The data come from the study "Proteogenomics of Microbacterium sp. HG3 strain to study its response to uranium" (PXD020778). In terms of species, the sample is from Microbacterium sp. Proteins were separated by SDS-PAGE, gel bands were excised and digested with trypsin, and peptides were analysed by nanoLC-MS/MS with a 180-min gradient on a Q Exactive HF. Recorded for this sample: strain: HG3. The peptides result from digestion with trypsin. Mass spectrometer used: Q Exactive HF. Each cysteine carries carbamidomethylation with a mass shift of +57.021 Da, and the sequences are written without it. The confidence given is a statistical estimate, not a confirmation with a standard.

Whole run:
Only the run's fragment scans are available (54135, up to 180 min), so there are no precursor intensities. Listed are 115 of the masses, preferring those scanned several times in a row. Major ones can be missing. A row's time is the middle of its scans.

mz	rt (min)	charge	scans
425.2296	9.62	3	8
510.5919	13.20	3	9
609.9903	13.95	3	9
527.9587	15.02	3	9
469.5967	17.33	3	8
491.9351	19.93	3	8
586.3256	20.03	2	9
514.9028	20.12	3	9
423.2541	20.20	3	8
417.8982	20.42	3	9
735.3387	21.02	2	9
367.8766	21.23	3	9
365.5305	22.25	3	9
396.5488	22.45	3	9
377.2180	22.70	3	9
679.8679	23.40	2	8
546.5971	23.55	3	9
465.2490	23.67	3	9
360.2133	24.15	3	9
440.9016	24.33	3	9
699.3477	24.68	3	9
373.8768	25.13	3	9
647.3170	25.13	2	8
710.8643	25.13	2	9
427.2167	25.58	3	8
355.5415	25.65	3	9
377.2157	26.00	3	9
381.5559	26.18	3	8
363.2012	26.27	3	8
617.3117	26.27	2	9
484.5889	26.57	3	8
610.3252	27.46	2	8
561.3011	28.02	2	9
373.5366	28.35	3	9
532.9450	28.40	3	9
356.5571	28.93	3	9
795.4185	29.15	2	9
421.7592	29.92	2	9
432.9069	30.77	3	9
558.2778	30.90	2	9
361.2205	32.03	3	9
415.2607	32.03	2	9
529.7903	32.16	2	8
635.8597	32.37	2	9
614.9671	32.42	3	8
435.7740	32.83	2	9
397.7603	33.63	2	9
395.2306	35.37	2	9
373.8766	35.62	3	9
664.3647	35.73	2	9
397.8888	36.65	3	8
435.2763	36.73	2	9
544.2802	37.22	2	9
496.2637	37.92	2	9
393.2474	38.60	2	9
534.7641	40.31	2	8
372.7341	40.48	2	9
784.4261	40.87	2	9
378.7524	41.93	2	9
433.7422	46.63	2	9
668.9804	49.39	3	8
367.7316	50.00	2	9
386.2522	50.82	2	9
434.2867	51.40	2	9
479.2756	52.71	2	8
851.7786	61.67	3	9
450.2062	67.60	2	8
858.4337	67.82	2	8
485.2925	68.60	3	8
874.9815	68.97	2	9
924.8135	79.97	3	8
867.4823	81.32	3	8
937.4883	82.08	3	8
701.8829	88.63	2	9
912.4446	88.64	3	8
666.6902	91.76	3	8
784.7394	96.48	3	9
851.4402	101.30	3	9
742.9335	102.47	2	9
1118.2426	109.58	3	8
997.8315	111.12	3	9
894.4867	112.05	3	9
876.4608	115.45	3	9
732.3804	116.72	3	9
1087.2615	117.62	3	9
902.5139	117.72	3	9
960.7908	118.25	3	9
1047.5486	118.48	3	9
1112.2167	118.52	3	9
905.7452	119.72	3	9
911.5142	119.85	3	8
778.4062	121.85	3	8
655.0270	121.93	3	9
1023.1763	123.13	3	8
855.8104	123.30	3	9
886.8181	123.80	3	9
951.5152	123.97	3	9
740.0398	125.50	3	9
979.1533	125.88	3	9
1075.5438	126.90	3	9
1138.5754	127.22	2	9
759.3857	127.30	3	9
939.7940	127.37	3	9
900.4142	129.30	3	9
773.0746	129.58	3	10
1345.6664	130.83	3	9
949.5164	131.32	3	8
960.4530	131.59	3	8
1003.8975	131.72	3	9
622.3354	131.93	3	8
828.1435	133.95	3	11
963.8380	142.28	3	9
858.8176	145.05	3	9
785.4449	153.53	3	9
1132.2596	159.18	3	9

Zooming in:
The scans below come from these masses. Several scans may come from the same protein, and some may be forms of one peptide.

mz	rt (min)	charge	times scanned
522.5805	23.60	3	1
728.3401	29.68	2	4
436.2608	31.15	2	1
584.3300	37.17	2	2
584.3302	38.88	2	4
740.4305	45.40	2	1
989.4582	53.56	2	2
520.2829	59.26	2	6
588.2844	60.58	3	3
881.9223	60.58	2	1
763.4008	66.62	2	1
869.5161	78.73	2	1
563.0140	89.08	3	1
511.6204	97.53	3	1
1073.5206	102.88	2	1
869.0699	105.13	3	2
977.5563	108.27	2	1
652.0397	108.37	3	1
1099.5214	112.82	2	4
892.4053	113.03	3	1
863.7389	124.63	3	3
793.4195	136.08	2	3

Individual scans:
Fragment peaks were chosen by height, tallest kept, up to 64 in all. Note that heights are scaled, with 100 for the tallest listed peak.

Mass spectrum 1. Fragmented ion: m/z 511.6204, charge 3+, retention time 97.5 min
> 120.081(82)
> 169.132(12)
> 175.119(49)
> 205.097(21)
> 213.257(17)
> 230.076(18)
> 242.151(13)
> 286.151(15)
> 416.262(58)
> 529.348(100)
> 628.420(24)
What each peak is: y1 +R (175.119), y3 +LQ (416.262), y4 +L (529.348), y5 +V (628.420), b2 +FG (205.097), y2-NH3 (286.151), int. ND (230.076), int. LQ (242.151), immonium F (120.081)
Best hit: FGASSLLNDVLLQR
ID confidence: fairly confident
Source protein: Deoxyribose-phosphate aldolase (deoC, A0ACD4BAI1, Microbacterium maritypicum)

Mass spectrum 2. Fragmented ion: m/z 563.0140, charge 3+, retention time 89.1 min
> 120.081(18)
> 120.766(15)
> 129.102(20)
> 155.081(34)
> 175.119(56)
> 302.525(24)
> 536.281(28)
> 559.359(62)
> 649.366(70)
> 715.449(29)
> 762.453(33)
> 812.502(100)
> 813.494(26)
What each peak is: y1 +R (175.119), y5 (559.359), y7 +GV (715.449), y8 +P (812.502), b5 (536.281), b6 +L (649.366), b7 +L (762.453), int. PG (155.081)
Best hit: IGHDLLLLPGVTAVIR
ID confidence: fairly confident
Source protein: NUDIX domain-containing protein (PWF71_01060, A0AAJ5VBN6, Microbacterium maritypicum)

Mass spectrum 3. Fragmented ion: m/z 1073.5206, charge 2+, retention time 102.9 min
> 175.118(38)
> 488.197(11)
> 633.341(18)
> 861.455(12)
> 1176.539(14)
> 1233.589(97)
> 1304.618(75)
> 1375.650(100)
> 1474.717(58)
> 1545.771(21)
What each peak is: y1 +R (175.118), y5 (633.341), y7 +ID (861.455), y10 +ADE (1176.539), y11 +G (1233.589), y12 +A (1304.618), y13 +A (1375.650), y14 +V (1474.717), y15 +A (1545.771)
Best hit: LADTAEAVAAGADEIDMVIDR
ID confidence: fairly confident
Source protein: Deoxyribose-phosphate aldolase (deoC, A0ACD4BAI1, Microbacterium maritypicum)

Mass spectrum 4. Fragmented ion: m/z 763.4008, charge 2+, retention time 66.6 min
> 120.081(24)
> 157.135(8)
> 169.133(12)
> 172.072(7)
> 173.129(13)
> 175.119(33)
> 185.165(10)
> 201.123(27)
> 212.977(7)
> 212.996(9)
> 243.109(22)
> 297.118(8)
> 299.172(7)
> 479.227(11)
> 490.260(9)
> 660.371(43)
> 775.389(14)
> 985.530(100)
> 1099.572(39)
What each peak is: y1 +R (175.119), y4 +SID (490.260), y6 +GL (660.371), y7 +D (775.389), y9 +PL (985.530), y10 +N (1099.572), b3 +LAN (299.172), a2 (157.135), int. NG (172.072), int. LS-CO (173.129), int. LS (201.123), int. ANG (243.109)
Best hit: LANGANPLDGLSIDR
ID confidence: tentative
Also possible: LANGANPLDGISIDR (tentative)
Leucine and isoleucine cannot be told apart here.

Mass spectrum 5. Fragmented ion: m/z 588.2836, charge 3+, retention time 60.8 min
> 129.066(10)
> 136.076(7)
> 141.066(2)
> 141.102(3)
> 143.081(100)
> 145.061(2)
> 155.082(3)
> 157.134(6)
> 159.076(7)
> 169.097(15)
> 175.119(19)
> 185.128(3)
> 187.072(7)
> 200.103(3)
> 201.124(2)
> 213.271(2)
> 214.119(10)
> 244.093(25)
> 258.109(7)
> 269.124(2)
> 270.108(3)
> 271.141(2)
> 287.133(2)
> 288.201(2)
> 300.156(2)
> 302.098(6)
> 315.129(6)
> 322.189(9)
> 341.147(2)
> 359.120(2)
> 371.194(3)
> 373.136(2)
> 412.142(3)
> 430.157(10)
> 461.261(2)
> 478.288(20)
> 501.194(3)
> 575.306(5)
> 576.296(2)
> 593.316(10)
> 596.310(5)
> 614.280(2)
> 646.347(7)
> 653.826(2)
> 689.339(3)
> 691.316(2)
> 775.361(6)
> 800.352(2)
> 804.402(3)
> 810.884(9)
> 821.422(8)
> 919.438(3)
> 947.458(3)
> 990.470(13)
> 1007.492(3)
What each peak is: y1 +R (175.119), y2 +F (322.189), y3 +R (478.288), y4 +D (593.316), y6 +LD (821.422), y8 +AD (1007.492), y10^2+ +AI (596.310), y11^2+ +D (653.826), y12^2+ +A (689.339), y14^2+ +GD (775.361), y15^2+ +A (810.884), b2 +AA (143.081), b3 +A (214.119), b4 +G (271.141), y3-NH3 (461.261), y4-H2O (575.306), y5-NH3 (691.316), y6-NH3 (804.402), y8-NH3 (990.470), int. AG (129.066), int. AI-CO (157.134), int. DA-CO (159.076), int. AI (185.128), int. DA (187.072), int. AAG (200.103), int. AGD (244.093), int. ADA (258.109), int. DAI (300.156), int. DAD (302.098), int. AAGD (315.129), int. GDAD (359.120), int. ADAI (371.194), int. DADA (373.136)
Best hit: AAAGDADAIADLDDRFR
ID confidence: confident

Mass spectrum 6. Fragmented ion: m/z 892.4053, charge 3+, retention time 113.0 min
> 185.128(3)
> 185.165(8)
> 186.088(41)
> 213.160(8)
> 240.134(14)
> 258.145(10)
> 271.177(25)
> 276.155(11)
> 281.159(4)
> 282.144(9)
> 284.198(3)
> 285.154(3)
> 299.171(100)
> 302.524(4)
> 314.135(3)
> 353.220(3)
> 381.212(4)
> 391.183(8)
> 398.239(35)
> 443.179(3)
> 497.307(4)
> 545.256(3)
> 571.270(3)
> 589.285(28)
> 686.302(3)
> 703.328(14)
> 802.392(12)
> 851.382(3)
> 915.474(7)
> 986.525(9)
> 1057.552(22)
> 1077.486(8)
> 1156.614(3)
What each peak is: -
Best hit: not identified

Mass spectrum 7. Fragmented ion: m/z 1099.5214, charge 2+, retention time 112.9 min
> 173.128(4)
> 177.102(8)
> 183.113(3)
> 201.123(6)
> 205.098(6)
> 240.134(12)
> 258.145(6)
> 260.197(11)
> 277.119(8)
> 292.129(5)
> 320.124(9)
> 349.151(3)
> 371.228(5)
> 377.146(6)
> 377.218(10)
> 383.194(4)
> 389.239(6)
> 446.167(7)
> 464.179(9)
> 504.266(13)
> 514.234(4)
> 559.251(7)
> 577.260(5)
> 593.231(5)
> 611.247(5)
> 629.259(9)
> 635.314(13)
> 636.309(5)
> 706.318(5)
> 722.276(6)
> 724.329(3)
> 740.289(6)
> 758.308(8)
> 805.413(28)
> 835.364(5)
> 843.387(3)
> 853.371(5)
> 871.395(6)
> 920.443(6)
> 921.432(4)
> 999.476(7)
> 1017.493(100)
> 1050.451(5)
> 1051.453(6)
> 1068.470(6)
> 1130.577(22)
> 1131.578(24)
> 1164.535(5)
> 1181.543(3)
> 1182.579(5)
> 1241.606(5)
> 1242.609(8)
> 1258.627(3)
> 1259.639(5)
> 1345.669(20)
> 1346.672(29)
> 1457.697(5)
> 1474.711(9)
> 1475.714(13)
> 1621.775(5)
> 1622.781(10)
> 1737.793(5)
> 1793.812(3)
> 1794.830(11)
What each peak is: y2 +LK (260.197), y3 +E (389.239), y4 +D (504.266), y5 +M (635.314), y7 +GL (805.413), y8 +D (920.443), y9 +P (1017.493), y10 +L (1130.577), y11 +Q (1258.627), y12 +S (1345.669), y13 +E (1474.711), y14 +F (1621.775), y16 +GD (1793.812), b2 +LS (201.123), b3 +G (258.145), b6 +FGD (577.260), b7 +F (724.329), b8 +E (853.371), b10 +SQ (1068.470), b11 +L (1181.543), y3-H2O (371.228), y11-NH3 (1241.606), y13-NH3 (1457.697), b2-H2O (183.113), b3-H2O (240.134), b6-H2O (559.251), b7-H2O (706.318), b8-H2O (835.364), b10-H2O (1050.451), a2 (173.128), int. GF-CO (177.102), int. GF (205.098), int. FE (277.119), int. SGF (292.129), int. FGD (320.124), int. SGFG (349.151), int. GFGD (377.146), int. LPDG (383.194), int. PDGLM (514.234), int. PDGLMD (629.259), b10-H2O iso1 (1051.453), y10 iso1 (1131.578), y11-NH3 iso1 (1242.609), y11 iso1 (1259.639), y12 iso1 (1346.672), y13 iso1 (1475.714)
Best hit: LSGFGDFESQLPDGLMDELK
ID confidence: confident

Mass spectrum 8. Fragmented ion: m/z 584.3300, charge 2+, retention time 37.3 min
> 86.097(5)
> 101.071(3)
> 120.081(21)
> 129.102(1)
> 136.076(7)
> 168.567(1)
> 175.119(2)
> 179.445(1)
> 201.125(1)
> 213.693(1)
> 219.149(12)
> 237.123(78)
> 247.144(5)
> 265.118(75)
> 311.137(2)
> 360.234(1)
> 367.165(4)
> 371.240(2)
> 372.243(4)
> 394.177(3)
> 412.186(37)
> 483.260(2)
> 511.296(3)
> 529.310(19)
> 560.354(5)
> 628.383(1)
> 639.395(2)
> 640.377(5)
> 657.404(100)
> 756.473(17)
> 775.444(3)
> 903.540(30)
What each peak is: y3 +GRK (360.234), y5 +SL (560.354), y6 +P (657.404), y7 +V (756.473), y8 +F (903.540), b2 +TY (265.118), b3 +F (412.186), y1-H2O (129.102), y6-H2O (639.395), y6-NH3 (640.377), b3-H2O (394.177), a2 (237.123), int. SL (201.125), int. FV-CO (219.149), int. FV (247.144), int. YF (311.137), int. PSLGR (511.296), immonium L/I (86.097), immonium F (120.081), immonium Y (136.076)
Best hit: TYFVPSLGRK
ID confidence: confident
Source protein: 50S ribosomal protein L28 (rpmB, A0ACD4B566, Microbacterium maritypicum)

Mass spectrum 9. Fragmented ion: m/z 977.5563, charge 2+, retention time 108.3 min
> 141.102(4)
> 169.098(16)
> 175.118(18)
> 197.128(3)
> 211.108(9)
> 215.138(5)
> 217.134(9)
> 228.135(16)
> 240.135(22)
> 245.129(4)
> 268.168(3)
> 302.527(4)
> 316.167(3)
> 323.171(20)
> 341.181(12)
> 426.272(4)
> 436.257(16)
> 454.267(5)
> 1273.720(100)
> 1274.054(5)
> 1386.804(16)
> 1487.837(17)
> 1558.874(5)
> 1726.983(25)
What each peak is: y1 +R (175.118), y11 (1273.720), y12 +L (1386.804), y13 +T (1487.837), y14 +A (1558.874), y16 +PA (1726.983), b2 +VQ (228.135), b2-NH3 (211.108), int. PA-CO (141.102), int. PA (169.098), int. TL-H2O (197.128), int. TL (215.138), int. PAA (240.135), int. PAAT (341.181), int. PAATL (454.267)
Best hit: VQPAATLPTTLLMLETVR
ID confidence: fairly confident
Source protein: Deoxyribose-phosphate aldolase (deoC, A0ACD4BAI1, Microbacterium maritypicum)

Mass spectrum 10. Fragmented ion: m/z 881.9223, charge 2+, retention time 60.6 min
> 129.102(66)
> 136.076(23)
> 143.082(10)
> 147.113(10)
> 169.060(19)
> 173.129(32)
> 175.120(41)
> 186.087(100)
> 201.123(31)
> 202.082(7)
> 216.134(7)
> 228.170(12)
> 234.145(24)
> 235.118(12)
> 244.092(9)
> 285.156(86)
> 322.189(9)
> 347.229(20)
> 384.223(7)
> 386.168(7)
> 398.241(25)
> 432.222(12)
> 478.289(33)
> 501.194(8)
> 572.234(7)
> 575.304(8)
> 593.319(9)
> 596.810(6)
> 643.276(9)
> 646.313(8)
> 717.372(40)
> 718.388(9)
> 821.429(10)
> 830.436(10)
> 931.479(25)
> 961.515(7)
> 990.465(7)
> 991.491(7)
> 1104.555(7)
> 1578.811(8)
Same neutral mass as scan 5, at another charge and at about the same time. The peaks in common include that scan's b2, y1, y2, y3, y4 and y6.
What each peak is: y1 +R (175.120), y2 +F (322.189), y3 +R (478.289), y4 +D (593.319), y6 +LD (821.429), b2 +AA (143.082), b5 +AGD (386.168), b7 +AD (572.234), b8 +A (643.276), y4-H2O (575.304), y8-NH3 (990.465)
Best hit: AAAGDADAIADLDDRFR
ID confidence: confident

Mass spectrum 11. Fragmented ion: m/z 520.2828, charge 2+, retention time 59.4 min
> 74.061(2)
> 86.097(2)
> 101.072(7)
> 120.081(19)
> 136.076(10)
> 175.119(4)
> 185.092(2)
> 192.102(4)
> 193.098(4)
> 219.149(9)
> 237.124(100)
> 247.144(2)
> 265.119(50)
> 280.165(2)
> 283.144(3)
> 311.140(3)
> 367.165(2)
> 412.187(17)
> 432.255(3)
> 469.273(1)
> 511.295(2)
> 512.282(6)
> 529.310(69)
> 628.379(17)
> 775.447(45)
Relative to scan 8, the neutral mass is about 128.09 Da lighter. The peaks in common include that scan's b2 and b3. Moved by the same mass: scan 8's y5 to 432.255 (y4 here), y6 to 529.310 (y5 here), y7 to 628.379 (y6 here), y8 to 775.447 (y7 here).
What each peak is: y1 +R (175.119), y4 +SLG (432.255), y5 +P (529.310), y6 +V (628.379), y7 +F (775.447), b2 +TY (265.119), b3 +F (412.187), y5-H2O (511.295), y5-NH3 (512.282), a1 (74.061), a2 (237.124), int. PS (185.092), int. FV-CO (219.149), int. FV (247.144), int. YF-CO (283.144), int. YF (311.140), immonium L/I (86.097), immonium F (120.081), immonium Y (136.076)
Best hit: TYFVPSLGR
ID confidence: confident
Source protein: 50S ribosomal protein L28 (rpmB, A0ACD4B566, Microbacterium maritypicum)

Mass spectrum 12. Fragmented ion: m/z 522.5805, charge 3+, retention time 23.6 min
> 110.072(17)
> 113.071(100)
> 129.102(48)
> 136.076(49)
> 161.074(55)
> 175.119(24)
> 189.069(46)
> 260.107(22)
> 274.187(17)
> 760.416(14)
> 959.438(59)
What each peak is: y1 +R (175.119), y8 (959.438), b2 +GM (189.069), b3 +A (260.107), a2 (161.074), immonium Y (136.076)
Best hit: GMAAIYPDEEKGER
ID confidence: fairly confident

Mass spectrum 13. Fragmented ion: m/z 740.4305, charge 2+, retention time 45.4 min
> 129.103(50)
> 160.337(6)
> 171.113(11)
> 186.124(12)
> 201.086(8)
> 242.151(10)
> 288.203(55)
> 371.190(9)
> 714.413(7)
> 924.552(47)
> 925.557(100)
What each peak is: y2 +LR (288.203), y6 (714.413), y8 +PL (924.552), b2 +LG (171.113), b3 +A (242.151), b4 +E (371.190), int. GK (186.124), int. AE (201.086)
Best hit: LGAEGKPLPITDLR
ID confidence: fairly confident

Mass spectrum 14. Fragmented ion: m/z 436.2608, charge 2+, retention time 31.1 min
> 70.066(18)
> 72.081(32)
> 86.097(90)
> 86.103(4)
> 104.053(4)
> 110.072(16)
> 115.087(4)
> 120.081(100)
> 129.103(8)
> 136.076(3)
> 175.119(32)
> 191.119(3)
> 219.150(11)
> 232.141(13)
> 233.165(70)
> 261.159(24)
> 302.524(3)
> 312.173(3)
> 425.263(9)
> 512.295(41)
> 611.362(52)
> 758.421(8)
What each peak is: y1 +R (175.119), y2 +H (312.173), y3 +L (425.263), y4 +S (512.295), y5 +V (611.362), y6 +F (758.421), b2 +LF (261.159), a2 (233.165), immonium V (72.081), immonium L/I (86.097), immonium H (110.072), immonium F (120.081)
Best hit: LFVSLHR
ID confidence: confident

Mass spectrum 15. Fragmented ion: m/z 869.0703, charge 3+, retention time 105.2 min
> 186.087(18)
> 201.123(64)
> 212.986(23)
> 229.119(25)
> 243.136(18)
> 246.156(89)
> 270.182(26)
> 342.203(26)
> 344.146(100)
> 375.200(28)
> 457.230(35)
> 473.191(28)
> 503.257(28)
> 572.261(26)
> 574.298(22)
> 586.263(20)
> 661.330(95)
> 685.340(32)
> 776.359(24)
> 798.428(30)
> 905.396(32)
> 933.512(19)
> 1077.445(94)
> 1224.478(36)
What each peak is: y2 +AR (246.156), y3 +E (375.200), y4 +Q (503.257), y5 +A (574.298), y6 +S (661.330), y7 +D (776.359), y8 +E (905.396), y10 +GD (1077.445), y11 +M(+15.99) (1224.478), b2 +LD (229.119), b3 +D (344.146), b4 +L (457.230), b5 +E (586.263), b6 +V (685.340), b7 +L (798.428), a2 (201.123), int. AN (186.087), int. LE (243.136), int. LVG (270.182), int. LEV (342.203), int. DDLE (473.191)
Best hit: LDDLEVLVGLANEM(+15.99)GDEDSAQEAR
ID confidence: confident

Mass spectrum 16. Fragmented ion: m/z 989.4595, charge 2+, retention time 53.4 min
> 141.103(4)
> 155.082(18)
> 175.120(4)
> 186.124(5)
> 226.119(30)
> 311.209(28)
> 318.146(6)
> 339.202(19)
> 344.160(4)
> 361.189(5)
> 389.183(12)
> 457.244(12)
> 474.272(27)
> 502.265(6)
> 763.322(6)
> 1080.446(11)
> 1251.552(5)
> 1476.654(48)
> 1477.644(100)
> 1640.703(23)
What each peak is: y1 +R (175.120), y6 (763.322), y9 +TTD (1080.446), y13 (1476.654), b2 +GP (155.082), b3 +A (226.119), b4 +L (339.202), b5 +Y (502.265), a4 (311.209), a5 (474.272)
Best hit: GPALYPEGITTDESQEDR
ID confidence: fairly confident

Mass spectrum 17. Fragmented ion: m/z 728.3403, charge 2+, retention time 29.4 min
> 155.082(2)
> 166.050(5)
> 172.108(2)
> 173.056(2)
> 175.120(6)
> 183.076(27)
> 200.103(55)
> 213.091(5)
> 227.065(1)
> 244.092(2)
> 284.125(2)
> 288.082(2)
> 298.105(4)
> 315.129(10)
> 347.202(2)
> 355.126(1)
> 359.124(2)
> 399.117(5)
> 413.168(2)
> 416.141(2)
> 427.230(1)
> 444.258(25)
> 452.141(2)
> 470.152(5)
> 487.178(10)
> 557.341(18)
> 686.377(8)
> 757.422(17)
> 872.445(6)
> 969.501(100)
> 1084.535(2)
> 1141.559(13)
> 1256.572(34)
What each peak is: y1 +R (175.120), y3 +TA (347.202), y4 +P (444.258), y5 +L (557.341), y6 +E (686.377), y7 +A (757.422), y8 +D (872.445), y9 +P (969.501), y10 +D (1084.535), y11 +G (1141.559), y12 +D (1256.572), b2 +AQ (200.103), b3 +D (315.129), b5 +GD (487.178), y4-NH3 (427.230), b2-NH3 (183.076), b3-NH3 (298.105), b4-NH3 (355.126), b5-NH3 (470.152), a2 (172.108), int. DG (173.056), int. QD (244.092), int. PDA (284.125), int. DGD (288.082), int. PDAE (413.168), int. QDGD (416.141)
Best hit: AQDGDPDAELPTAR
ID confidence: confident

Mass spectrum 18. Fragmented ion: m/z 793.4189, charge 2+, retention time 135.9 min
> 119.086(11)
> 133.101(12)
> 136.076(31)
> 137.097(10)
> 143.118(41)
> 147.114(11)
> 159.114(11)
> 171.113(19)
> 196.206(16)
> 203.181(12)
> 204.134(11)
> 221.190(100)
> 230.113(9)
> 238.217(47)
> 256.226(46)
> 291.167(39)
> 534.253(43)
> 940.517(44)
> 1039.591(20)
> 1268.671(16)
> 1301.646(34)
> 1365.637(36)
What each peak is: -
Best hit: unidentified

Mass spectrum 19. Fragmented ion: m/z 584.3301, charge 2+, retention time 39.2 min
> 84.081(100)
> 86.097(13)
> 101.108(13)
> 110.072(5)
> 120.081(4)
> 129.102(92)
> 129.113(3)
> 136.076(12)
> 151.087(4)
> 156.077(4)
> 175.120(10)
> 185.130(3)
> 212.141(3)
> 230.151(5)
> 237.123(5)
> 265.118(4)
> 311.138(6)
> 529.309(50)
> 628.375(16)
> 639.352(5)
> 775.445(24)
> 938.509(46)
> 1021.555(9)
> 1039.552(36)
Compared with scan 11, the neutral mass is about 128.09 Da heavier. Recurring here: that scan's y1, y5, y6 and y7.
What each peak is: y1 +R (175.120), y5 (529.309), y6 +V (628.375), y7 +F (775.445), y8 +Y (938.509), y9 +T (1039.552), b2 +KT (230.151), b5 +YFV (639.352), y9-H2O (1021.555), b2-H2O (212.141), a1 (101.108), int. TY-CO (237.123), int. TY (265.118), int. YF (311.138), immonium K-NH3 (84.081), immonium L/I (86.097), immonium F (120.081), immonium R (129.113), immonium Y (136.076)
Best hit: KTYFVPSLGR
ID confidence: confident
Source protein: 50S ribosomal protein L28 (rpmB, A0ACD4B566, Microbacterium maritypicum)

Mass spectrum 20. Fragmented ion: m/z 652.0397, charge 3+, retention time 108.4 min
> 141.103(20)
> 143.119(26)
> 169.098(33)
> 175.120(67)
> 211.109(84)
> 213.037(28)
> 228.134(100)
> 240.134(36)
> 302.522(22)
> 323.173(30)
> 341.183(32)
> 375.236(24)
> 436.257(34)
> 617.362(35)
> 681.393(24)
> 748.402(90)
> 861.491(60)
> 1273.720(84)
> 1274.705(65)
Same neutral mass as scan 9, in a different charge state and at about the same time. Recurring here: scan 9's b2, y1 and y11.
What each peak is: y1 +R (175.120), y3 +TV (375.236), y5 +LE (617.362), y6 +M (748.402), y7 +L (861.491), y11 (1273.720), b2 +VQ (228.134), b7 (681.393), b2-NH3 (211.109), int. PA-CO (141.103), int. PA (169.098), int. PAA (240.134), int. PAAT (341.183)
Best hit: VQPAATLPTTLLMLETVR
ID confidence: fairly confident
Source protein: Deoxyribose-phosphate aldolase (deoC, A0ACD4BAI1, Microbacterium maritypicum)

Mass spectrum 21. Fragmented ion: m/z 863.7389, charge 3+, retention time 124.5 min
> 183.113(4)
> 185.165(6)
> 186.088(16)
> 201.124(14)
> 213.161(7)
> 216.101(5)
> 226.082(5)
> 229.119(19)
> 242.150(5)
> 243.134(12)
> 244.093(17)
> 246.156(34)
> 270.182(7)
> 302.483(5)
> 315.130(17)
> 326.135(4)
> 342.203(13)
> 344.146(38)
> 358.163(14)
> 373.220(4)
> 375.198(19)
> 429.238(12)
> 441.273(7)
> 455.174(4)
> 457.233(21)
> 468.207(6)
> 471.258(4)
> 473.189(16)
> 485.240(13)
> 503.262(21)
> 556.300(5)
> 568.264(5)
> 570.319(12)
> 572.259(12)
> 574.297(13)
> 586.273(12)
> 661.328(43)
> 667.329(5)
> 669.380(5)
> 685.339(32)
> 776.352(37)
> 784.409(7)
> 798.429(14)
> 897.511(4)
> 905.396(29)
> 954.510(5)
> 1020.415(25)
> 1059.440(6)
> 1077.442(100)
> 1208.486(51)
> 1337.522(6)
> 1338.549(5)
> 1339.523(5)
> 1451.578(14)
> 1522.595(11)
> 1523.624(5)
Against scan 15, this peptide measures about 15.99 Da lighter. The peaks in common include that scan's y2, y3, y4, y5, y6, y7, y8 and y10. Shifted by that mass: that scan's y11 to 1208.486.
What each peak is: y2 +AR (246.156), y3 +E (375.198), y4 +Q (503.262), y5 +A (574.297), y6 +S (661.328), y7 +D (776.352), y8 +E (905.396), y9 +D (1020.415), y10 +G (1077.442), y11 +M (1208.486), y12 +E (1337.522), y13 +N (1451.578), y14 +A (1522.595), b2 +LD (229.119), b3 +D (344.146), b4 +L (457.233), b5 +E (586.273), b6 +V (685.339), b7 +L (798.429), b8 +V (897.511), b9 +G (954.510), y4-H2O (485.240), y10-H2O (1059.440), b3-H2O (326.135), b5-H2O (568.264), b6-H2O (667.329), a2 (201.124), int. VL-CO (185.165), int. AN (186.088), int. VL (213.161), int. NE-H2O (226.082), int. GLA (242.150), int. LE (243.134), int. NE (244.093), int. LVG (270.182), int. ANE (315.130), int. LEV (342.203), int. DLE (358.163), int. EVLV (441.273), int. DDLE (473.189)
Best hit: LDDLEVLVGLANEMGDEDSAQEAR
ID confidence: confident

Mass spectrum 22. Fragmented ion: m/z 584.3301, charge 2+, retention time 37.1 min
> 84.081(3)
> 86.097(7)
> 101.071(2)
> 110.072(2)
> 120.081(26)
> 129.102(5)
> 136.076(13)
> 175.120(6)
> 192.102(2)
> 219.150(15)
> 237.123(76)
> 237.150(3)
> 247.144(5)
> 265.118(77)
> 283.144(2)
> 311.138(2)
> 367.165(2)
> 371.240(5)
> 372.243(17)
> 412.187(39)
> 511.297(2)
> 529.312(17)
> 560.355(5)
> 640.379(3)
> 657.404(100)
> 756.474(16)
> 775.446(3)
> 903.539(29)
Same precursor as scan 8 and at about the same time. Recurring here: scan 8's b2, b3, y5, y6, y7 and y8.
What each peak is: y5 (560.355), y6 +P (657.404), y7 +V (756.474), y8 +F (903.539), b2 +TY (265.118), b3 +F (412.187), y1-H2O (129.102), y6-NH3 (640.379), a2 (237.123), int. FV-CO (219.150), int. FV (247.144), int. YF-CO (283.144), int. YF (311.138), int. PSLGR (511.297), immonium K-NH3 (84.081), immonium L/I (86.097), immonium F (120.081), immonium Y (136.076)
Best hit: TYFVPSLGRK
ID confidence: fairly confident
Source protein: 50S ribosomal protein L28 (rpmB, A0ACD4B566, Microbacterium maritypicum)

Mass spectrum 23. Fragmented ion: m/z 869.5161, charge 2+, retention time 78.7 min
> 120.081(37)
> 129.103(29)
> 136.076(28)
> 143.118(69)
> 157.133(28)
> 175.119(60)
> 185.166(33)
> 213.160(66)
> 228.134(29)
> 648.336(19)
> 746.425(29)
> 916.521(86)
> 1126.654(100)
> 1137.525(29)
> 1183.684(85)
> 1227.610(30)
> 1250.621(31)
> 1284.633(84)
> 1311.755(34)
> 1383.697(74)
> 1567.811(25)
What each peak is: y1 +R (175.119), y7 (746.425), y9 +GI (916.521), y11 +PI (1126.654), y12 +G (1183.684), y14 +GA (1311.755), b2 +VL (213.160), a2 (185.166)
Best hit: VLITGAGPIGIVTAQTAR
ID confidence: fairly confident

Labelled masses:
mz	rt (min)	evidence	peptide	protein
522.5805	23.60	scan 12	GMAAIYPDEEKGER	-
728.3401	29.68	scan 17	AQDGDPDAELPTAR	-
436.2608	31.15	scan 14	LFVSLHR	-
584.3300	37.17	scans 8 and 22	TYFVPSLGRK	rpmB
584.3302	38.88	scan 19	KTYFVPSLGR	rpmB
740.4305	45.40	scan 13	LGAEGKPLPITDLR	-
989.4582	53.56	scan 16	GPALYPEGITTDESQEDR	-
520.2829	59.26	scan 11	TYFVPSLGR	rpmB
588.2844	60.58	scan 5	AAAGDADAIADLDDRFR	-
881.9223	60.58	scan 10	AAAGDADAIADLDDRFR	-
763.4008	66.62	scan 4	LANGANPLDGLSIDR (I or L uncertain)	-
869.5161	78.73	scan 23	VLITGAGPIGIVTAQTAR	-
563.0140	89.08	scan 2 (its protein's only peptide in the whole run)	IGHDLLLLPGVTAVIR	NUDIX domain-containing protein (A0AAJ5VBN6) (rests on one peptide)
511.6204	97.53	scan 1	FGASSLLNDVLLQR	deoC
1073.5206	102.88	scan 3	LADTAEAVAAGADEIDMVIDR	deoC
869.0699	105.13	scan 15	LDDLEVLVGLANEM(+15.99)GDEDSAQEAR	-
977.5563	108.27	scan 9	VQPAATLPTTLLMLETVR	deoC
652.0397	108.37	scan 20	VQPAATLPTTLLMLETVR	deoC
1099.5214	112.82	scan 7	LSGFGDFESQLPDGLMDELK	-
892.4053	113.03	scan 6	not assigned	-
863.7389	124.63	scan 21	LDDLEVLVGLANEMGDEDSAQEAR	-
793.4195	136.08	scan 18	not assigned	-

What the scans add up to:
- Scans 1, 3, 9 and 20: 3 peptides of Deoxyribose-phosphate aldolase (deoC, A0ACD4BAI1, Microbacterium maritypicum). These scans cover residues 150-170, 239-256 and 303-316 of its 333 residues.
- Scans 8, 11, 19 and 22: 3 peptides of 50S ribosomal protein L28 (rpmB, A0ACD4B566, Microbacterium maritypicum). These scans cover residues 36-46 of its 78 residues.